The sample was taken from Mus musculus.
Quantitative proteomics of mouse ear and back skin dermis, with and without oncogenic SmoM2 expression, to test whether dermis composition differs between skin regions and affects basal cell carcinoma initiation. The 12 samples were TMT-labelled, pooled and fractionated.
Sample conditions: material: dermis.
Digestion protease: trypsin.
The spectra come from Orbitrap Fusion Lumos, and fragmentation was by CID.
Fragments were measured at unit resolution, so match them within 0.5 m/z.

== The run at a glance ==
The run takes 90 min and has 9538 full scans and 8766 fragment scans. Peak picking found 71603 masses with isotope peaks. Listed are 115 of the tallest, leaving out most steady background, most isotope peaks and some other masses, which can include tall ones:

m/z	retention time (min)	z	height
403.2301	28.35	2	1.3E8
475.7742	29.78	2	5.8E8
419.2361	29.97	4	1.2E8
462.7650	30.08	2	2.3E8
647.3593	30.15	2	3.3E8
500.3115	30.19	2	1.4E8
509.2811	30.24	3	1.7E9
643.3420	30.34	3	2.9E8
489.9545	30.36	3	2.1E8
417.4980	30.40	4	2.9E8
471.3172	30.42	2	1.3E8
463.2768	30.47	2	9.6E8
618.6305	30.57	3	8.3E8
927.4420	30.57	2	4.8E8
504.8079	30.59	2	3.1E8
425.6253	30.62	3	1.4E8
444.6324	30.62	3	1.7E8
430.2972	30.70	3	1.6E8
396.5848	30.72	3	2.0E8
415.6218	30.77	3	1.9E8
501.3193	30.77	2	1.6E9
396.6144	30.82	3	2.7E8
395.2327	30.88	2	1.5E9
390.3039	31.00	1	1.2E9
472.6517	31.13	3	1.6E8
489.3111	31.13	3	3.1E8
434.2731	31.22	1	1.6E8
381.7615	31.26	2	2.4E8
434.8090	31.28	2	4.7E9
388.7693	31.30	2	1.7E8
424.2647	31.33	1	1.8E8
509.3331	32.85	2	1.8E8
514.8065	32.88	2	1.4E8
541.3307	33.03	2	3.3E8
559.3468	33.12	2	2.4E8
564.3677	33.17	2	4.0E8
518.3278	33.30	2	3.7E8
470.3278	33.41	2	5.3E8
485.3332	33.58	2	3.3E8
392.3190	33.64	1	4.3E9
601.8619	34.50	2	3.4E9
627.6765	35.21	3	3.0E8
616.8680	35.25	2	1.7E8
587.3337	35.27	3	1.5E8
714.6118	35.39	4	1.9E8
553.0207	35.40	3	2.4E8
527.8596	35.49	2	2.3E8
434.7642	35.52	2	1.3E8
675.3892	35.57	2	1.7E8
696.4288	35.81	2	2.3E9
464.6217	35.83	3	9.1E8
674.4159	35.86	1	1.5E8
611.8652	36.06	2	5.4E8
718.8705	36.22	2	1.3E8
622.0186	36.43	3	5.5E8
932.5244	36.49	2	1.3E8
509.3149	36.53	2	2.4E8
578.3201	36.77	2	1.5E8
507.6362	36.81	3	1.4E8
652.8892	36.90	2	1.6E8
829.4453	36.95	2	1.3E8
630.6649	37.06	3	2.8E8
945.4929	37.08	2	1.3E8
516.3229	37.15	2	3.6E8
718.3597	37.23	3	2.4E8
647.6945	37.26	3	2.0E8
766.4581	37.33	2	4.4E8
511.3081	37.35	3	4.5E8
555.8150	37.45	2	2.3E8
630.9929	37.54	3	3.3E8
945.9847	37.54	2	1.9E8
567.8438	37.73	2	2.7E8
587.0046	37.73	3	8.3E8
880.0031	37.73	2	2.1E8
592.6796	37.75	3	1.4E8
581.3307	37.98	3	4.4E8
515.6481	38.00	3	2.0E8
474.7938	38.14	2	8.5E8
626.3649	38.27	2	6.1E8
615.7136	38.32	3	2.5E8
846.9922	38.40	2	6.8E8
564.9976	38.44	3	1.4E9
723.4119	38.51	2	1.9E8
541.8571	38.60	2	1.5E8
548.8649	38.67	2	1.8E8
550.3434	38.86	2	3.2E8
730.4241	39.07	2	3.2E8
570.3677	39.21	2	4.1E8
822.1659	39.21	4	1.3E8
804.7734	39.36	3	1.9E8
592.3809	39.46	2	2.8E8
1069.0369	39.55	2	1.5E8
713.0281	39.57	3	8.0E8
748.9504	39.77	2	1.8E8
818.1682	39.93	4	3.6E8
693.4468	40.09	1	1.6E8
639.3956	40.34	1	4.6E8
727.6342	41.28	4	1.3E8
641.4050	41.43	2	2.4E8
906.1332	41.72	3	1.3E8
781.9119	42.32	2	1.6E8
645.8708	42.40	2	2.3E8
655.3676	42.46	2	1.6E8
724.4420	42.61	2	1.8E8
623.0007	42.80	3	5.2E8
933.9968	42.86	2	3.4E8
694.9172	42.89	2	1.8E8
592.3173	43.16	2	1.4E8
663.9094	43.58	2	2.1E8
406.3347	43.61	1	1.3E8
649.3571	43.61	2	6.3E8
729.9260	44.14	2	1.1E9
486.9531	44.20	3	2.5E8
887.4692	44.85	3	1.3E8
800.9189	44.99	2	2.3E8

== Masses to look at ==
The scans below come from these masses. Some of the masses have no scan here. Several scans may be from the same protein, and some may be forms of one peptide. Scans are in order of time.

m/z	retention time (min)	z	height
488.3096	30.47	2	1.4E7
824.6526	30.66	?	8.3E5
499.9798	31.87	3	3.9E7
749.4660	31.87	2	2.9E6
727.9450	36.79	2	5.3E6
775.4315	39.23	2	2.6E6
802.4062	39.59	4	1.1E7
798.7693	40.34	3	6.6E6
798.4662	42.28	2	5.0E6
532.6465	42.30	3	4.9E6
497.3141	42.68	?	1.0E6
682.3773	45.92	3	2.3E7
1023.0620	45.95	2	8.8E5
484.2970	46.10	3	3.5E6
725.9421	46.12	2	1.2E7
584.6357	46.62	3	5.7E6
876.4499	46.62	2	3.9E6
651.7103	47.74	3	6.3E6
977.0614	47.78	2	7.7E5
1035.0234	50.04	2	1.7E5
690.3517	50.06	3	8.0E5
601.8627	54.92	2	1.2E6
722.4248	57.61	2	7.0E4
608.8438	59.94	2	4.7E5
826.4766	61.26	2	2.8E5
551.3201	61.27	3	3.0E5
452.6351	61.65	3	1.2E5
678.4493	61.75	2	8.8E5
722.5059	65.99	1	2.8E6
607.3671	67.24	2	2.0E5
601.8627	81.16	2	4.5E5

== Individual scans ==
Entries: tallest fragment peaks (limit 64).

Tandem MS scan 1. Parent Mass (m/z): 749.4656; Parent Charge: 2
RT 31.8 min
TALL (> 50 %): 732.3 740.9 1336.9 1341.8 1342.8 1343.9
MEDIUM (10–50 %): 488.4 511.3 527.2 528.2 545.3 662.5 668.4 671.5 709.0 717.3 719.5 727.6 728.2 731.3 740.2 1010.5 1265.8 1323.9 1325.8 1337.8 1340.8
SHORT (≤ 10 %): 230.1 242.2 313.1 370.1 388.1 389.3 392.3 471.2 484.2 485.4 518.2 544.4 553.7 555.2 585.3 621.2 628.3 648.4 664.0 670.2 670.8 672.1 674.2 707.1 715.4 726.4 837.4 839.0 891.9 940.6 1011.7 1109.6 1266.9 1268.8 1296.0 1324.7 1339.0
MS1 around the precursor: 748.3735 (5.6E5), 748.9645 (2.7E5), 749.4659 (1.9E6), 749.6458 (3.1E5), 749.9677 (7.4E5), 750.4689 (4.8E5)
Labelled peaks:
389.3	y3
488.4	y4
674.2	y6
392.3	b1
1010.5	b4
1109.6	b5
1323.9	b7
662.5	b7++
1011.7	b4 isotope
1324.7	b7 isotope
Rank 1: [TMTpro]-SK[TMTpro]GEVTLR
ID confidence: fairly high, 95%
Source protein: H-2 class I histocompatibility antigen, D-B alpha chain (H2-D1, P01899) (or a close relative)

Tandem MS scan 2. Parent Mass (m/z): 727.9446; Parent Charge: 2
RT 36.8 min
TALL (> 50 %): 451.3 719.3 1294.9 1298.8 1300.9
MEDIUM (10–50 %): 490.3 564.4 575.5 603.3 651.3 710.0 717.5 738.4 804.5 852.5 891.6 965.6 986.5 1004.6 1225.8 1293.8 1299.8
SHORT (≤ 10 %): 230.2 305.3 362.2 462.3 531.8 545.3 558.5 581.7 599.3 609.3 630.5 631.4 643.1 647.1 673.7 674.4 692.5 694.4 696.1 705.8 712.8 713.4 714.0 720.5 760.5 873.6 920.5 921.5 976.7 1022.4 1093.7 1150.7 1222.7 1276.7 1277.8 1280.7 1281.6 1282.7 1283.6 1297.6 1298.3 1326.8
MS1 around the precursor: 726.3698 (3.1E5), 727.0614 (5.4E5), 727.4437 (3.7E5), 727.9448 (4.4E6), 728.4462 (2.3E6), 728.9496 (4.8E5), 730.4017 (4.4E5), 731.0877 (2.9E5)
Labelled peaks:
451.3	y1
564.4	y2
651.3	y3
738.4	y4
852.5	y5
965.6	y6
1093.7	y7
362.2	b1
490.3	b2
603.3	b3
717.5	b4
804.5	b5
891.6	b6
1004.6	b7
873.6	b6-H2O
986.5	b7-H2O
462.3	a2
575.5	a3
719.3	precursor-H2O++
Rank 1: [TMTpro]-GQINSSIK[TMTpro]
ID confidence: high, 99%
Source protein: Serpin B5 (Serpinb5, P70124)

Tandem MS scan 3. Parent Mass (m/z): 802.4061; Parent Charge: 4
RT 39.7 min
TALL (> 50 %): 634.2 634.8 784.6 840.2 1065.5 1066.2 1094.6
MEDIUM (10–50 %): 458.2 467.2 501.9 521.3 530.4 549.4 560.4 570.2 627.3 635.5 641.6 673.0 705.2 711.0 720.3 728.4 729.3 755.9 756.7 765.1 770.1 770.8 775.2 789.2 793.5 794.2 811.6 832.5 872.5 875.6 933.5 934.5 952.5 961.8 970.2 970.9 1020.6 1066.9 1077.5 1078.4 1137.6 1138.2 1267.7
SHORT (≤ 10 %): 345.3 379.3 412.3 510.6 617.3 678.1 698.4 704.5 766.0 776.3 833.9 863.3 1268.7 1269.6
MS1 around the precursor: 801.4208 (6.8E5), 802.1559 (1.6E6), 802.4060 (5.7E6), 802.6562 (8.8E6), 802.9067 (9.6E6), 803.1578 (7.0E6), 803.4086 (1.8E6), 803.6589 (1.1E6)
Labelled peaks:
345.3	y3
570.2	y5
627.3	y6
728.4	y7
872.5	y9
549.4	y11++
1267.7	y13
634.2	y13++
678.1	y14++
811.6	y17++
840.2	y18++
875.6	y19++
1065.5	y23++
560.4	b3
617.3	b4
704.5	b5
832.5	b7
933.5	b8
1020.6	b9
1077.5	b10
765.1	b15++
793.5	b16++
1269.6	b12-H2O
784.6	b16-H2O++
961.8	b20-H2O++
1137.6	y25++ or y12-NH3
1268.7	y13 isotope
Rank 1: [TMTpro]-GPTGSAGTSGPP[Oxidation]GLAGPP[Oxidation]GSP[Oxidation]GPQGSTGPQGIR
ID confidence: medium, 65%
Source protein: Collagen alpha-2(V) chain (Col5a2, Q3U962), if the peptide is right

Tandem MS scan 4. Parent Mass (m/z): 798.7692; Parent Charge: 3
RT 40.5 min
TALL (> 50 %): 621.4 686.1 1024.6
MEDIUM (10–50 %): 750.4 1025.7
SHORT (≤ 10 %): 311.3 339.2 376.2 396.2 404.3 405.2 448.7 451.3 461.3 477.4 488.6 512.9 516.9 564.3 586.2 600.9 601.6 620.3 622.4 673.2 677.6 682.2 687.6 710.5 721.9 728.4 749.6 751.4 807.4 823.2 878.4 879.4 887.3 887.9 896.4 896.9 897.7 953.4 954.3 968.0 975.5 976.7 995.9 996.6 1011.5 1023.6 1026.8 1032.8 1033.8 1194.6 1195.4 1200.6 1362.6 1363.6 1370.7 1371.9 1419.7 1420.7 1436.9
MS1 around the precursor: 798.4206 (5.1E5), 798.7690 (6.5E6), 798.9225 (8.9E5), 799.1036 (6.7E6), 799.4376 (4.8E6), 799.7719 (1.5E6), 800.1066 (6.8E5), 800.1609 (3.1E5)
Labelled peaks:
451.3	y1
621.4	y3
311.3	y3++
750.4	y4
807.4	y5
975.5	y7
516.9	y8++
1200.6	y10
600.9	y10++
1370.7	y12
686.1	y12++
995.9	y20++
404.3	b1
461.3	b2
728.4	b5
896.4	b7
953.4	b8
477.4	b8++
1024.6	b9
1194.6	b11
1362.6	b13
1419.7	b14
405.2	b1 isotope
622.4	y3 isotope
751.4	y4 isotope
954.3	b8 isotope
976.7	y7 isotope
1025.7	b9 isotope
1195.4	b11 isotope
1363.6	b13 isotope
1420.7	b14 isotope
Rank 1: [TMTpro]-VGPP[Oxidation]GPAGAP[Oxidation]GPAGPAGEP[Oxidation]GK[TMTpro]
ID confidence: medium, 70%
Source protein: Collagen alpha-2(V) chain (Col5a2, Q3U962), if the peptide is right

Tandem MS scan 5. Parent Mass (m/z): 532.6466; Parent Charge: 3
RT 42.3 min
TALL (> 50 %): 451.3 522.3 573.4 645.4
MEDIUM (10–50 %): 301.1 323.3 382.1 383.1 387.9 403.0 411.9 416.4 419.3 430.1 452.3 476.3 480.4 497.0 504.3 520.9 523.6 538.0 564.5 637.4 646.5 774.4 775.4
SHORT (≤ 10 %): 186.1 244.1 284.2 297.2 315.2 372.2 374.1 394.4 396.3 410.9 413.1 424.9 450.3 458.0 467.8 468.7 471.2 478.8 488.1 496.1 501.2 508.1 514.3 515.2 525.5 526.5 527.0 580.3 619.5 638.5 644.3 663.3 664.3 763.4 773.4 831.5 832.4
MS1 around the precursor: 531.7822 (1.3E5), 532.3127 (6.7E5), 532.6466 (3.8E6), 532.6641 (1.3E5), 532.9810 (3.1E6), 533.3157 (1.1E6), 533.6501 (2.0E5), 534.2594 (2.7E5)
Labelled peaks:
451.3	y1
522.3	y2
637.4	y3
383.1	y4++
411.9	y5++
476.3	y6++
419.3	b1
645.4	b3
774.4	b4
387.9	b4++
831.5	b5
416.4	b5++
480.4	b6++
538.0	b7++
573.4	b8++
564.5	b8-H2O++
504.3	a2 or y2-H2O
452.3	y1 isotope
638.5	y3 isotope
646.5	b3 isotope
775.4	b4 isotope
832.4	b5 isotope
Rank 1: [TMTpro]-NLLEGQDAK[TMTpro]
ID confidence: high, 99%
Source protein: Keratin, type I cytoskeletal 15 (Krt15, Q61414) (or a close relative)

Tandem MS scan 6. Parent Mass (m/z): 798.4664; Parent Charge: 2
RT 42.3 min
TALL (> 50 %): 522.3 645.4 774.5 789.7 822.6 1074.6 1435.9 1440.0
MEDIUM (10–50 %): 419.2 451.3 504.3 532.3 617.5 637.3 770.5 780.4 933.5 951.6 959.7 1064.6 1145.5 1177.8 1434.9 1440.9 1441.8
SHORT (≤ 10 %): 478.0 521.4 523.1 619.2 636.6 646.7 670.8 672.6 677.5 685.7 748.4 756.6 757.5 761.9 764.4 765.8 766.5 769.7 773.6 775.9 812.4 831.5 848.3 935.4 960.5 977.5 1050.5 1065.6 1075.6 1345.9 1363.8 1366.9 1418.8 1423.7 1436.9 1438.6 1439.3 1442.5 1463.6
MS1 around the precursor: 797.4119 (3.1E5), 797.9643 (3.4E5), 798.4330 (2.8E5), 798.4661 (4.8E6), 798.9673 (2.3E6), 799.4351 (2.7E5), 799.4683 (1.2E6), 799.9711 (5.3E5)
The same neutral mass as scan 5, in a different charge state and at about the same time. The peaks in common include that scan's b1, b3, b4, b5, y1, y2 and y3.
Labelled peaks:
451.3	y1
522.3	y2
637.3	y3
822.6	y5
951.6	y6
1064.6	y7
1177.8	y8
419.2	b1
532.3	b2
645.4	b3
774.5	b4
831.5	b5
959.7	b6
1074.6	b7
1145.5	b8
619.2	y3-H2O
748.4	y4-NH3
933.5	y6-H2O
756.6	b4-H2O
757.5	b4-NH3
617.5	a3
504.3	a2 or y2-H2O
789.7	precursor-H2O++
523.1	y2 isotope
960.5	b6 isotope
1065.6	y7 isotope
1075.6	b7 isotope
Rank 1: [TMTpro]-NLLEGQDAK[TMTpro]
ID confidence: high, 99%
Source protein: Keratin, type I cytoskeletal 15 (Krt15, Q61414) (or a close relative)

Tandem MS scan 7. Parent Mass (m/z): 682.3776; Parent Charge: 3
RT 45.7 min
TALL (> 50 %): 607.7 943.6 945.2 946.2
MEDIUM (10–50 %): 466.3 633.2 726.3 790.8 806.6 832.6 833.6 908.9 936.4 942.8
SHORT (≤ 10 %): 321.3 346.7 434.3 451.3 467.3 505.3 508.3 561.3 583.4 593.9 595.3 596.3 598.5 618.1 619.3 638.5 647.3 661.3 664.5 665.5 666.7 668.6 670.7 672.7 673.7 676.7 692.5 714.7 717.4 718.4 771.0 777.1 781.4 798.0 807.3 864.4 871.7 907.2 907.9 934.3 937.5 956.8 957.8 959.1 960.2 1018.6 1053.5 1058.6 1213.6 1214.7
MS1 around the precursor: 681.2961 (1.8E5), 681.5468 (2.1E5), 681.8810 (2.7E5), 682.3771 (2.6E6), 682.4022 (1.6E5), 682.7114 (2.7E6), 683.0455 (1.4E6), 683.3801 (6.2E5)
Labelled peaks:
466.3	y4
595.3	y5
781.4	y7
1213.6	y8
607.7	y8++
771.0	y11++
806.6	y12++
434.3	b1
505.3	b2
717.4	b4
832.6	b5
633.2	b6++
726.3	b8++
790.8	b9++
936.4	b12++
467.3	y4 isotope
596.3	y5 isotope
833.6	b5 isotope
Rank 1: [TMTpro]-EALVDK[TMTpro]GEEFSGR
ID confidence: high, 99%
Source protein: Cytochrome P450 2F2 (Cyp2f2, P33267)

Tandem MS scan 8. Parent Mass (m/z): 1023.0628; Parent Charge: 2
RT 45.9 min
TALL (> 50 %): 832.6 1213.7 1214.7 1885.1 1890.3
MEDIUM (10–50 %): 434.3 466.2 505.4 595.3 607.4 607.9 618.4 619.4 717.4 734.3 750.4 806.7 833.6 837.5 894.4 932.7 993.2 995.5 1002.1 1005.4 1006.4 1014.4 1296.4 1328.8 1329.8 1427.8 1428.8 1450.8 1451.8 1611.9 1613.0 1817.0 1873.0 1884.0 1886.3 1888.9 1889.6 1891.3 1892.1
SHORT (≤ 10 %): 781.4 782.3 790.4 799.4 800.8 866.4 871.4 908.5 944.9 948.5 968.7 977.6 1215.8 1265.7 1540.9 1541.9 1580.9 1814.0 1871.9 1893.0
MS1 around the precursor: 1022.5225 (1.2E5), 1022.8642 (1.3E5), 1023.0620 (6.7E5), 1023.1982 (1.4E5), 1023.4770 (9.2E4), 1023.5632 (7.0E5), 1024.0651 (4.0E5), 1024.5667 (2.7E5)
Same neutral mass as scan 7, in a different charge state and at about the same time. Recurring here: that scan's b5, b9++, y4, y5, y7, y8, y8++ and y12++.
Labelled peaks:
466.2	y4
595.3	y5
781.4	y7
1213.7	y8
607.4	y8++
1328.8	y9
1427.8	y10
1540.9	y11
1611.9	y12
806.7	y12++
434.3	b1
505.4	b2
618.4	b3
717.4	b4
832.6	b5
1450.8	b8
790.4	b9++
1814.0	b11
1014.4	precursor-H2O++
619.4	b3 isotope
833.6	b5 isotope
1214.7	y8 isotope
1428.8	y10 isotope
1451.8	b8 isotope
1541.9	y11 isotope
1613.0	y12 isotope
Rank 1: [TMTpro]-EALVDK[TMTpro]GEEFSGR
ID confidence: high, 99%
Source protein: Cytochrome P450 2F2 (Cyp2f2, P33267)

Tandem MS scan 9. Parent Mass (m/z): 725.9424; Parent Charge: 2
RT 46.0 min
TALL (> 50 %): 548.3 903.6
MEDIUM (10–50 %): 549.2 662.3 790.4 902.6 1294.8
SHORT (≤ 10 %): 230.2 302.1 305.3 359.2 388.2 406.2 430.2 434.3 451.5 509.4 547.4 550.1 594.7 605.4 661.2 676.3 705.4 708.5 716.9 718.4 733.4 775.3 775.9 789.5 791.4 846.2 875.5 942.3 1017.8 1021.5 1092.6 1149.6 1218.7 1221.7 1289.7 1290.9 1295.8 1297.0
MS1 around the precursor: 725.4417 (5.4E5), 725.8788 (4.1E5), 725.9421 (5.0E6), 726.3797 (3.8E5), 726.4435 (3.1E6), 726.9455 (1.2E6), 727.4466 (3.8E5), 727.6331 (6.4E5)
Labelled peaks:
451.5	y1
548.3	y2
661.2	y3
718.4	y4
789.5	y5
902.6	y6
1017.8	y7
662.3	b3
733.4	b4
790.4	b5
903.6	b6
875.5	a6
716.9	precursor-H2O++
791.4	b5 isotope
Rank 1: [TMTpro]-EDLAGIPK[TMTpro]
ID confidence: high, 99%
Source protein: Fatty acyl-CoA reductase 2 (Far2, Q7TNT2)

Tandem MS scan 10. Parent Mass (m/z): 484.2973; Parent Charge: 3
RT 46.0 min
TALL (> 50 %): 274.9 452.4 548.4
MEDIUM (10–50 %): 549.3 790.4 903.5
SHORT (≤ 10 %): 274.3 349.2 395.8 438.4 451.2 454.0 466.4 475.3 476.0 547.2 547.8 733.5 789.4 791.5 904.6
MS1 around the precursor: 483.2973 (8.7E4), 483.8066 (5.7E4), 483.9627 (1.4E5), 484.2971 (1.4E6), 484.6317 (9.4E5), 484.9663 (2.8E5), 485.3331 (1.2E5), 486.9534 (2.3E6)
The same neutral mass as scan 9, in a different charge state and at about the same time. The peaks in common include scan 9's b5, b6, y1 and y2.
Labelled peaks:
451.2	y1
548.4	y2
274.9	y2++
790.4	b5
903.5	b6
452.4	b6++
791.5	b5 isotope
904.6	b6 isotope
Rank 1: [TMTpro]-EDLAGIPK[TMTpro]
ID confidence: fairly high, 95%
Source protein: Fatty acyl-CoA reductase 2 (Far2, Q7TNT2)

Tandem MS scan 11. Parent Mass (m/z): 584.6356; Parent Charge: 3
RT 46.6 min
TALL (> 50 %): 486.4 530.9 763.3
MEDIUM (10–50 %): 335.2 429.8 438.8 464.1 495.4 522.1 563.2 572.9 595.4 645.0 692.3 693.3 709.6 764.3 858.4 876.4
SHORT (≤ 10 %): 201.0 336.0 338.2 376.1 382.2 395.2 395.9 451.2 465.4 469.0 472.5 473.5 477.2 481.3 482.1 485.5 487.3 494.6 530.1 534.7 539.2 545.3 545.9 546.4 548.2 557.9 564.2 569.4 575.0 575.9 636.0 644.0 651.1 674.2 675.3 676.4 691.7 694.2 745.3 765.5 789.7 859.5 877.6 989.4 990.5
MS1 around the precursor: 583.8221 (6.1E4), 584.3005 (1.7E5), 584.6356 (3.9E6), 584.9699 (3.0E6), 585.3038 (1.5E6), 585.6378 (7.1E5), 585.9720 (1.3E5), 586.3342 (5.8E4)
Labelled peaks:
335.2	y2
464.1	y3
563.2	y4
692.3	y5
763.3	y6
382.2	y6++
539.2	y9++
546.4	b3
675.3	b4
989.4	b7
495.4	b7++
530.9	b8++
595.4	b9++
645.0	b10++
709.6	b11++
789.7	b12++
745.3	y6-H2O
858.4	b6-H2O
486.4	b7-H2O++
429.8	b6-H2O++ or y7-H2O++
438.8	y7++ or b6++
876.4	y7 or b6
564.2	y4 isotope
676.4	b4 isotope
693.3	y5 isotope
764.3	y6 isotope
859.5	b6-H2O isotope
990.5	b7 isotope
Rank 1: [TMTpro]-AGLENSLAEVEC[Carbamidomethyl]R
ID confidence: high, 99%
Source protein: Keratin, type I cytoskeletal 15 (Krt15, Q61414) (or a close relative)

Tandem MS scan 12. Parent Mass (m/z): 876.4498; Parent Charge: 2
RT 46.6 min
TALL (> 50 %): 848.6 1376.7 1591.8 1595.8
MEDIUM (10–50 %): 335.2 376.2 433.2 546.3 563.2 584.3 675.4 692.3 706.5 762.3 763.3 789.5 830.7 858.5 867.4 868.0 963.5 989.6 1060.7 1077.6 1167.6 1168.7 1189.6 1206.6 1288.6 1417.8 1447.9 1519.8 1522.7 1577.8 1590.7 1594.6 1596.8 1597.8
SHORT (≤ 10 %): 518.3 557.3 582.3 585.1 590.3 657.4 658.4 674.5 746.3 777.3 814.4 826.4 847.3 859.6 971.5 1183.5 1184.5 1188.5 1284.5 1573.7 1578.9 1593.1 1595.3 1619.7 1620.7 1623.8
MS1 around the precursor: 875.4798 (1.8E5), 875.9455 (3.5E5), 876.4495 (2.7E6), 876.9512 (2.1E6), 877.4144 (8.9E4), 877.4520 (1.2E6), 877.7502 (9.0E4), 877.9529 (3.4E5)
The same neutral mass as scan 11, at another charge and at about the same time. Recurring here: that scan's b4, b7, y2, y4, y5 and y6.
Labelled peaks:
335.2	y2
563.2	y4
692.3	y5
763.3	y6
963.5	y8
1077.6	y9
1206.6	y10
1376.7	y12
376.2	b1
433.2	b2
675.4	b4
789.5	b5
989.6	b7
1060.7	b8
1189.6	b9
1288.6	b10
1417.8	b11
1577.8	b12
746.3	y6-NH3
1188.5	y10-H2O
657.4	b4-H2O
858.5	b6-H2O
971.5	b7-H2O
518.3	a3
546.3	y4-NH3 or b3
867.4	precursor-H2O++
1578.9	b12 isotope
Rank 1: [TMTpro]-AGLENSLAEVEC[Carbamidomethyl]R
ID confidence: high, 99%
Source protein: Keratin, type I cytoskeletal 15 (Krt15, Q61414) (or a close relative)

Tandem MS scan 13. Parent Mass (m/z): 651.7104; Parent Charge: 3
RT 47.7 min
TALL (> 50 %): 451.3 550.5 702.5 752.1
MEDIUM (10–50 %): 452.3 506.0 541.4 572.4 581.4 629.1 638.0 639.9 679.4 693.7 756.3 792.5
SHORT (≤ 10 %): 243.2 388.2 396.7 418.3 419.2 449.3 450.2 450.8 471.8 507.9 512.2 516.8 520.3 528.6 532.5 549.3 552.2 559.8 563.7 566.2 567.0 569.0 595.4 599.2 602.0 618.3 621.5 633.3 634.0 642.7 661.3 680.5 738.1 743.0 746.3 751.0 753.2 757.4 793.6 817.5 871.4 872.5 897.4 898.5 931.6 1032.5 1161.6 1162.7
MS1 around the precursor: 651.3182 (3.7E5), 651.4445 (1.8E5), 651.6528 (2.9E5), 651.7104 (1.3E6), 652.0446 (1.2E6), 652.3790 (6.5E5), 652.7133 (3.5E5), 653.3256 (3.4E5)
Labelled peaks:
451.3	y1
550.5	y2
679.4	y3
792.5	y4
396.7	y4++
569.0	y7++
618.3	b3
746.3	b4
817.5	b5
931.6	b6
1032.5	b7
516.8	b7++
1161.6	b8
581.4	b8++
638.0	b9++
702.5	b10++
752.1	b11++
507.9	b7-H2O++
572.4	b8-H2O++
629.1	b9-H2O++
693.7	b10-H2O++
743.0	b11-H2O++
452.3	y1 isotope
680.5	y3 isotope
793.6	y4 isotope
1162.7	b8 isotope
Rank 1: [TMTpro]-ALEQANTELEVK[TMTpro]
ID confidence: high, 99%
Source protein: Keratin, type I cytoskeletal 15 (Krt15, Q61414) (or a close relative)

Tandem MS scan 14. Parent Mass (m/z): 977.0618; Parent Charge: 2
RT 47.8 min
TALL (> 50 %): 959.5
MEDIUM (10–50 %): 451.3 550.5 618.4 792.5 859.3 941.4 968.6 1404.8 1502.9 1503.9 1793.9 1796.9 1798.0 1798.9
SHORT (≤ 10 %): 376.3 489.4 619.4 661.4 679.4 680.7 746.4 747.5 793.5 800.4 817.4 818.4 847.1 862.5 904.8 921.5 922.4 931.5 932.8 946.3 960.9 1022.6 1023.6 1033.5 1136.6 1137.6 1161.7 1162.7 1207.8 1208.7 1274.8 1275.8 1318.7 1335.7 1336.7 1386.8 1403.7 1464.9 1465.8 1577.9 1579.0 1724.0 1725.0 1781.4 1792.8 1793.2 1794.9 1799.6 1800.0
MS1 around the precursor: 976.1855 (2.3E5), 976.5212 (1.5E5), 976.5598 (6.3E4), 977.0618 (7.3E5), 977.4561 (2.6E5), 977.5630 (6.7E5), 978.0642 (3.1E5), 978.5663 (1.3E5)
Same neutral mass as scan 13, at another charge and at about the same time. Shared peaks include scan 13's b4, b5, b6, b8, y1, y2, y3 and y4.
Labelled peaks:
451.3	y1
550.5	y2
679.4	y3
792.5	y4
921.5	y5
1022.6	y6
1136.6	y7
1207.8	y8
1335.7	y9
1577.9	y11
376.3	b1
489.4	b2
618.4	b3
746.4	b4
817.4	b5
931.5	b6
1161.7	b8
1274.8	b9
1403.7	b10
1502.9	b11
661.4	y3-H2O
1318.7	y9-NH3
800.4	b5-NH3
1386.8	b10-NH3
619.4	b3 isotope
747.5	b4 isotope
793.5	y4 isotope
922.4	y5 isotope
1023.6	y6 isotope
1137.6	y7 isotope
1208.7	y8 isotope
1275.8	b9 isotope
1503.9	b11 isotope
1579.0	y11 isotope
Rank 1: [TMTpro]-ALEQANTELEVK[TMTpro]
ID confidence: high, 99%
Source protein: Keratin, type I cytoskeletal 15 (Krt15, Q61414) (or a close relative)

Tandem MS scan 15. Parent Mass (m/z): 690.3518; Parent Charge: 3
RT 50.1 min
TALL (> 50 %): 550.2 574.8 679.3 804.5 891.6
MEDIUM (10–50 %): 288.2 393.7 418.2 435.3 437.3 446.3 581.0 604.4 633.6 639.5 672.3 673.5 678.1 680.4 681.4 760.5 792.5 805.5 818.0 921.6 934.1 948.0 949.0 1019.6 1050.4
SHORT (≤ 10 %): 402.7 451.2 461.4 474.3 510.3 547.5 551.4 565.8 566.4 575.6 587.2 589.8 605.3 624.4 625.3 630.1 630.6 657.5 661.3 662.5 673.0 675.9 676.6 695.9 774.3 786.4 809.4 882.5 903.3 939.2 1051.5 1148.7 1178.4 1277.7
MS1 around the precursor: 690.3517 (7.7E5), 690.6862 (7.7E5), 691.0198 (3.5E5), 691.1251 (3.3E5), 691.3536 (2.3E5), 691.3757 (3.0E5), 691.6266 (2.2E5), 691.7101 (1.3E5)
Labelled peaks:
288.2	y2
435.3	y3
550.2	y4
679.3	y5
792.5	y6
921.6	y7
461.4	y7++
1050.4	y8
1178.4	y9
589.8	y9++
633.6	y10++
604.4	b3
804.5	b5
402.7	b5++
446.3	b6++
1019.6	b7
510.3	b7++
1148.7	b8
574.8	b8++
1277.7	b9
639.5	b9++
695.9	b10++
760.5	b11++
948.0	b14++
661.3	y5-H2O
581.0	y9-H2O++
624.4	y10-H2O++
786.4	b5-H2O
565.8	b8-H2O++
630.6	b9-H2O++
882.5	b13-H2O++
939.2	b14-H2O++
418.2	b1 or y3-NH3
891.6	b6 or b13++
551.4	y4 isotope
605.3	b3 isotope
680.4	y5 isotope
805.5	b5 isotope
1051.5	y8 isotope
Rank 1: [TMTpro]-LGESLSQEELEDM[Oxidation]IR
ID confidence: high, 99%
Source protein: Calmodulin-4 (Calm4, Q9JM83)

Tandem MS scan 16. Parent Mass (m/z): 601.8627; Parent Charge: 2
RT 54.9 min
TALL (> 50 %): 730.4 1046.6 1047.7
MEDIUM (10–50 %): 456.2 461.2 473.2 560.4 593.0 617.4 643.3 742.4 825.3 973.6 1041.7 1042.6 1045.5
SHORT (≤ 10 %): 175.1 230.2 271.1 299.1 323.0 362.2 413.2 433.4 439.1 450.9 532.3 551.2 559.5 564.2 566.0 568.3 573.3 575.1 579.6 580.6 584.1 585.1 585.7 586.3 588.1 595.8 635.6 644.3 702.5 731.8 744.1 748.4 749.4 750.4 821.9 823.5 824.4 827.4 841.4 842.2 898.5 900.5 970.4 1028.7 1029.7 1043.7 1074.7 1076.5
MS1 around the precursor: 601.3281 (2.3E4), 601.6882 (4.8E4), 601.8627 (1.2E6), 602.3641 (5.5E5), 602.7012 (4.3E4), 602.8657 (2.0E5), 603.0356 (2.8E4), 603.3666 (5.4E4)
Labelled peaks:
175.1	y1
473.2	y4
730.4	b5
900.5	b7
1028.7	b8
560.4	a3
593.0	precursor-H2O++
1029.7	b8 isotope
Rank 1: [TMTpro]-VPSAAGLQR
ID confidence: very low, 30%
Could also be: [TMTpro]-APSVAAVQR [very low, 5%]
Another sequence also explains some of the peaks.

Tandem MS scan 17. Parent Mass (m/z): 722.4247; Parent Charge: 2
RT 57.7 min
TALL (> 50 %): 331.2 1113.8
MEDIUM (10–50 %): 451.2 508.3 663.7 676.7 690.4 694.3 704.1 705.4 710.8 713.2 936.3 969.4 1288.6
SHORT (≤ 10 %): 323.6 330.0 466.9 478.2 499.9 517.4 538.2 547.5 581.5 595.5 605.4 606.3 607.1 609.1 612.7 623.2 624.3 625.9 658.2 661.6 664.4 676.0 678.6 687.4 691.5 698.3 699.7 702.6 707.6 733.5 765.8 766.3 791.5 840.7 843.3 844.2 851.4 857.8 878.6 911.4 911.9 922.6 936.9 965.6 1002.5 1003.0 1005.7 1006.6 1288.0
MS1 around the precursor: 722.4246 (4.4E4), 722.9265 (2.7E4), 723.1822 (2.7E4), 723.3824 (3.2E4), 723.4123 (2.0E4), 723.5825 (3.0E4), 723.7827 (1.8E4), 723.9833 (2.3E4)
Labelled peaks: nothing assigned
Rank 1: none found

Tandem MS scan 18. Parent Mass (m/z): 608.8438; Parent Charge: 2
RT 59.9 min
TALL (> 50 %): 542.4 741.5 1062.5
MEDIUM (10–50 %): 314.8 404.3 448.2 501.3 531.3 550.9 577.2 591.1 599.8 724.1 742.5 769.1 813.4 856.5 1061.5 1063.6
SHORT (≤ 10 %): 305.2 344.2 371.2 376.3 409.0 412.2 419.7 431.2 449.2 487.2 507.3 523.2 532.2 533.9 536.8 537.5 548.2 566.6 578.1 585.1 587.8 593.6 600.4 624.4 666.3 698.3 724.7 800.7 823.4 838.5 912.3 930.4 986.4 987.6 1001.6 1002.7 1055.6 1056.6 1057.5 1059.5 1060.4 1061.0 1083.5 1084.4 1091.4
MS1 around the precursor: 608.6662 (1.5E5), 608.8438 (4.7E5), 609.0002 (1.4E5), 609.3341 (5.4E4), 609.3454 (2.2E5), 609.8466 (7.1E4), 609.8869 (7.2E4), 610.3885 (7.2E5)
Labelled peaks:
448.2	y3
666.3	y5
813.4	y6
404.3	b1
856.5	b5
344.2	y2-NH3
431.2	y3-NH3
501.3	y4-H2O
838.5	b5-H2O
376.3	a1
599.8	precursor-H2O++
Rank 1: [TMTpro]-VFFASWR
ID confidence: fairly high, 90%
Source protein: Eosinophil peroxidase (Epx, P49290) (or a close relative)

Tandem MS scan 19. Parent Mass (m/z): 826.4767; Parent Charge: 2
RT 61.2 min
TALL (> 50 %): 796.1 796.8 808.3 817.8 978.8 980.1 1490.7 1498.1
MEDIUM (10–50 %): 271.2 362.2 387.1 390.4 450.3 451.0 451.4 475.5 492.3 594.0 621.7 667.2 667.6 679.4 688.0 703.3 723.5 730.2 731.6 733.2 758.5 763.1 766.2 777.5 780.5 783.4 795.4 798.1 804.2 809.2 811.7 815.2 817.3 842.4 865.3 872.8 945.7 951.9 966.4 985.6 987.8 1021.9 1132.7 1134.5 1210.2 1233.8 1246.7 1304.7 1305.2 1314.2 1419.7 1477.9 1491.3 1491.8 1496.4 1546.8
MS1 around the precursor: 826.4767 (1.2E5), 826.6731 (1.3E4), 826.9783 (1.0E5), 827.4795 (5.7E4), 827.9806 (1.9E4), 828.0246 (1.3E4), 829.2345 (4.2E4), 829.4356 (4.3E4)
Labelled peaks:
985.6	y9
1132.7	y10
1246.7	y11
667.2	b3
780.5	b4
1134.5	b8
1477.9	b11
492.3	a2
817.8	precursor-H2O++
Rank 1: [TMTpro]-TNFLGLLATNQR
ID confidence: high, 99%
Source protein: Eosinophil peroxidase (Epx, P49290)

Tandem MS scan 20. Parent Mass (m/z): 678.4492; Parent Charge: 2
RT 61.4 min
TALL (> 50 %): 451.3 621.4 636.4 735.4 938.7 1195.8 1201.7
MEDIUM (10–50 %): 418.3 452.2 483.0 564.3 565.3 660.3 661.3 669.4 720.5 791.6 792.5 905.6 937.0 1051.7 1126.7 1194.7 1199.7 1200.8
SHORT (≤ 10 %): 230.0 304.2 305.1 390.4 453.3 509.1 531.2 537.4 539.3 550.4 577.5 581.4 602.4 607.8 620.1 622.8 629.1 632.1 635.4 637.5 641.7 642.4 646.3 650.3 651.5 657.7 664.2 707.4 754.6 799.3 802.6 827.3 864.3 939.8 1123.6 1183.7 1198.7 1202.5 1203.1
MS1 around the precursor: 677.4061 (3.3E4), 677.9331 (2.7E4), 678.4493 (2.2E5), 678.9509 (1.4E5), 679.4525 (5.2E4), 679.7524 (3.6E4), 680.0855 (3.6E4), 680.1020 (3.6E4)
Labelled peaks:
451.3	y1
564.3	y2
621.4	y3
720.5	y4
791.6	y5
938.7	y6
418.3	b1
565.3	b2
636.4	b3
735.4	b4
905.6	b6
390.4	a1
537.4	a2
669.4	precursor-H2O++
452.2	y1 isotope
637.5	b3 isotope
939.8	y6 isotope
Rank 1: [TMTpro]-LFAVGIK[TMTpro]
ID confidence: high, 99%
Source protein: Collagen alpha-1(VII) chain (Col7a1, Q63870)

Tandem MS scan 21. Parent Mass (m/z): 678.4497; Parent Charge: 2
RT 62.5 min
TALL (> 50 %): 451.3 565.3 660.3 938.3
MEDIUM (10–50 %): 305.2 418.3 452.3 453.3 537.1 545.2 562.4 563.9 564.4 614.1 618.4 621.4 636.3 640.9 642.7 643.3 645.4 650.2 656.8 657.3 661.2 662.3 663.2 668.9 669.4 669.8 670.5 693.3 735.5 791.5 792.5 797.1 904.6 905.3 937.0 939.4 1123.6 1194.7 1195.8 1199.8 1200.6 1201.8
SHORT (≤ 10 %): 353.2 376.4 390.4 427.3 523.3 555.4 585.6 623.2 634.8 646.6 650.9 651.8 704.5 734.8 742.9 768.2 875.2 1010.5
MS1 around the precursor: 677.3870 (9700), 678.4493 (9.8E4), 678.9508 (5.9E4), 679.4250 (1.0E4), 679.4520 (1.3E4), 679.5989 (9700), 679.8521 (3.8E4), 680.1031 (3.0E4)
Same precursor as scan 20. The peaks in common include scan 20's b1, b2, b3, b4, y1, y2, y3 and y5.
Labelled peaks:
451.3	y1
564.4	y2
621.4	y3
791.5	y5
418.3	b1
565.3	b2
636.3	b3
735.5	b4
618.4	b3-H2O
669.8	precursor-H2O++
452.3	y1 isotope
Rank 1: [TMTpro]-LFAVGIK[TMTpro]
ID confidence: high, 98%
Source protein: Collagen alpha-1(VII) chain (Col7a1, Q63870)

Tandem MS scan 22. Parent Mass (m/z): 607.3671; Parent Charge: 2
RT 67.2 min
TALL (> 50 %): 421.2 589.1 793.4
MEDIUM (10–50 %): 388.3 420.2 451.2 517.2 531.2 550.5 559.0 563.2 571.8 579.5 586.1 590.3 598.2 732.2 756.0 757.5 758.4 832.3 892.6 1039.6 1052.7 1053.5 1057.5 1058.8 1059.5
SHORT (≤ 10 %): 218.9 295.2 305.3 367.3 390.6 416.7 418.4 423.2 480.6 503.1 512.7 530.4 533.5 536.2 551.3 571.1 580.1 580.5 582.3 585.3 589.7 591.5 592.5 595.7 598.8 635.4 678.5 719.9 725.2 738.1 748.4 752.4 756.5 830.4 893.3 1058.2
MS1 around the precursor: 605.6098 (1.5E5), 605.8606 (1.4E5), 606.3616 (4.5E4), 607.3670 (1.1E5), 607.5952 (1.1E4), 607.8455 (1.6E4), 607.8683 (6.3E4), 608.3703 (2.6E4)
Labelled peaks:
421.2	y3
536.2	y4
418.4	b1
531.2	b2
678.5	b3
793.4	b4
892.6	b5
1039.6	b6
598.2	precursor-H2O++
Rank 1: [TMTpro]-LLFDVFR
ID confidence: fairly high, 95%
Source protein: Long-chain fatty acid transport protein 6 (Slc27a6, E9Q9W4)

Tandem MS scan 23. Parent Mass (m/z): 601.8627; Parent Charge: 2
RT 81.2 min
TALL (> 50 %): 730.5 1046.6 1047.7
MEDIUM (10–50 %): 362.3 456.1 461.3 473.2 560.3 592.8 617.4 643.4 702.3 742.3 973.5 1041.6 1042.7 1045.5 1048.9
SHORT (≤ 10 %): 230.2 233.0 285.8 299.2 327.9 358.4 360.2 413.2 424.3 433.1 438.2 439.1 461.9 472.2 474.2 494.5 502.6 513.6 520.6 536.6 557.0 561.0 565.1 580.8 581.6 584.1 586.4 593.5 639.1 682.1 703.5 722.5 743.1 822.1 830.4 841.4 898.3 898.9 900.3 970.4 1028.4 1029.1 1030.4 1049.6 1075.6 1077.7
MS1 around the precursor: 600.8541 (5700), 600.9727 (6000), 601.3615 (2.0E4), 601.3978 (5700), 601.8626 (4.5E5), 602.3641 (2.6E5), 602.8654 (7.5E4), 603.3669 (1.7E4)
Labelled peaks: nothing assigned
Rank 1: none found

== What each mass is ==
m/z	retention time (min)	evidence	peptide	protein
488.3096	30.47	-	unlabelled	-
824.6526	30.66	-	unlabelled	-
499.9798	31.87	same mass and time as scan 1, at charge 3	[TMTpro]-SK[TMTpro]GEVTLR	H2-D1 (or a close relative)
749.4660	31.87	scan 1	[TMTpro]-SK[TMTpro]GEVTLR	H2-D1 (or a close relative)
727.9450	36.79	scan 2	[TMTpro]-GQINSSIK[TMTpro]	Serpinb5
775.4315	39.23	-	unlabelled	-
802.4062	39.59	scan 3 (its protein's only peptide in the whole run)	[TMTpro]-GPTGSAGTSGPP[Oxidation]GLAGPP[Oxidation]GSP[Oxidation]GPQGSTGPQGIR (uncertain)	Col5a2, if the peptide is right (rests on one peptide)
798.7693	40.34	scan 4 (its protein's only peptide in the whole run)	[TMTpro]-VGPP[Oxidation]GPAGAP[Oxidation]GPAGPAGEP[Oxidation]GK[TMTpro] (uncertain)	Col5a2, if the peptide is right (rests on one peptide)
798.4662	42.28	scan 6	[TMTpro]-NLLEGQDAK[TMTpro]	Krt15 (or a close relative)
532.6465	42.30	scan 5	[TMTpro]-NLLEGQDAK[TMTpro]	Krt15 (or a close relative)
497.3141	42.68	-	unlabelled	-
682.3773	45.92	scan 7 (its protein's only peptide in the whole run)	[TMTpro]-EALVDK[TMTpro]GEEFSGR	Cyp2f2 (rests on one peptide)
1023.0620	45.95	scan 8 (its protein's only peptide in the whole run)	[TMTpro]-EALVDK[TMTpro]GEEFSGR	Cyp2f2 (rests on one peptide)
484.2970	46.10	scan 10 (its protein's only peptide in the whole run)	[TMTpro]-EDLAGIPK[TMTpro]	Far2 (rests on one peptide)
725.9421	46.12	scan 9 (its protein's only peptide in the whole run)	[TMTpro]-EDLAGIPK[TMTpro]	Far2 (rests on one peptide)
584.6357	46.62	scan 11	[TMTpro]-AGLENSLAEVEC[Carbamidomethyl]R	Krt15 (or a close relative)
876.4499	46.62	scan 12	[TMTpro]-AGLENSLAEVEC[Carbamidomethyl]R	Krt15 (or a close relative)
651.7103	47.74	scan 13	[TMTpro]-ALEQANTELEVK[TMTpro]	Krt15 (or a close relative)
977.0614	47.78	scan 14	[TMTpro]-ALEQANTELEVK[TMTpro]	Krt15 (or a close relative)
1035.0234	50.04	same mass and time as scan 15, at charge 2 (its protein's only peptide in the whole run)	[TMTpro]-LGESLSQEELEDM[Oxidation]IR	Calm4 (rests on one peptide)
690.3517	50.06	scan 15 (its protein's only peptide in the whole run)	[TMTpro]-LGESLSQEELEDM[Oxidation]IR	Calm4 (rests on one peptide)
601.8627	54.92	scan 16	[TMTpro]-VPSAAGLQR (only a guess)	-
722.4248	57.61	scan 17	unlabelled	-
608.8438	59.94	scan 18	[TMTpro]-VFFASWR	Epx (or a close relative)
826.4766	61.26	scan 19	[TMTpro]-TNFLGLLATNQR	Epx
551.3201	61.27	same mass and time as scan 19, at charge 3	[TMTpro]-TNFLGLLATNQR	Epx
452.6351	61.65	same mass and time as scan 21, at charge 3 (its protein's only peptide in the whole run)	[TMTpro]-LFAVGIK[TMTpro]	Col7a1 (rests on one peptide)
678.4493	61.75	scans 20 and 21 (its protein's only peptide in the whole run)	[TMTpro]-LFAVGIK[TMTpro]	Col7a1 (rests on one peptide)
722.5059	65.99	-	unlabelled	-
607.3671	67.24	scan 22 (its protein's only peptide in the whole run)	[TMTpro]-LLFDVFR	Slc27a6 (rests on one peptide)
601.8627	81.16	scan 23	unlabelled	-

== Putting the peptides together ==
- Scans 5, 6, 11, 12, 13 and 14: 3 peptides of Keratin, type I cytoskeletal 15 (Krt15, Q61414). These scans cover residues 118-129, 337-349 and 401-409 of its 452 residues.
- Scans 18 and 19: 2 peptides of Eosinophil peroxidase (Epx, P49290). These scans cover residues 330-341 and 503-509 of its 716 residues. 1 of the peptides could also come from a close relative.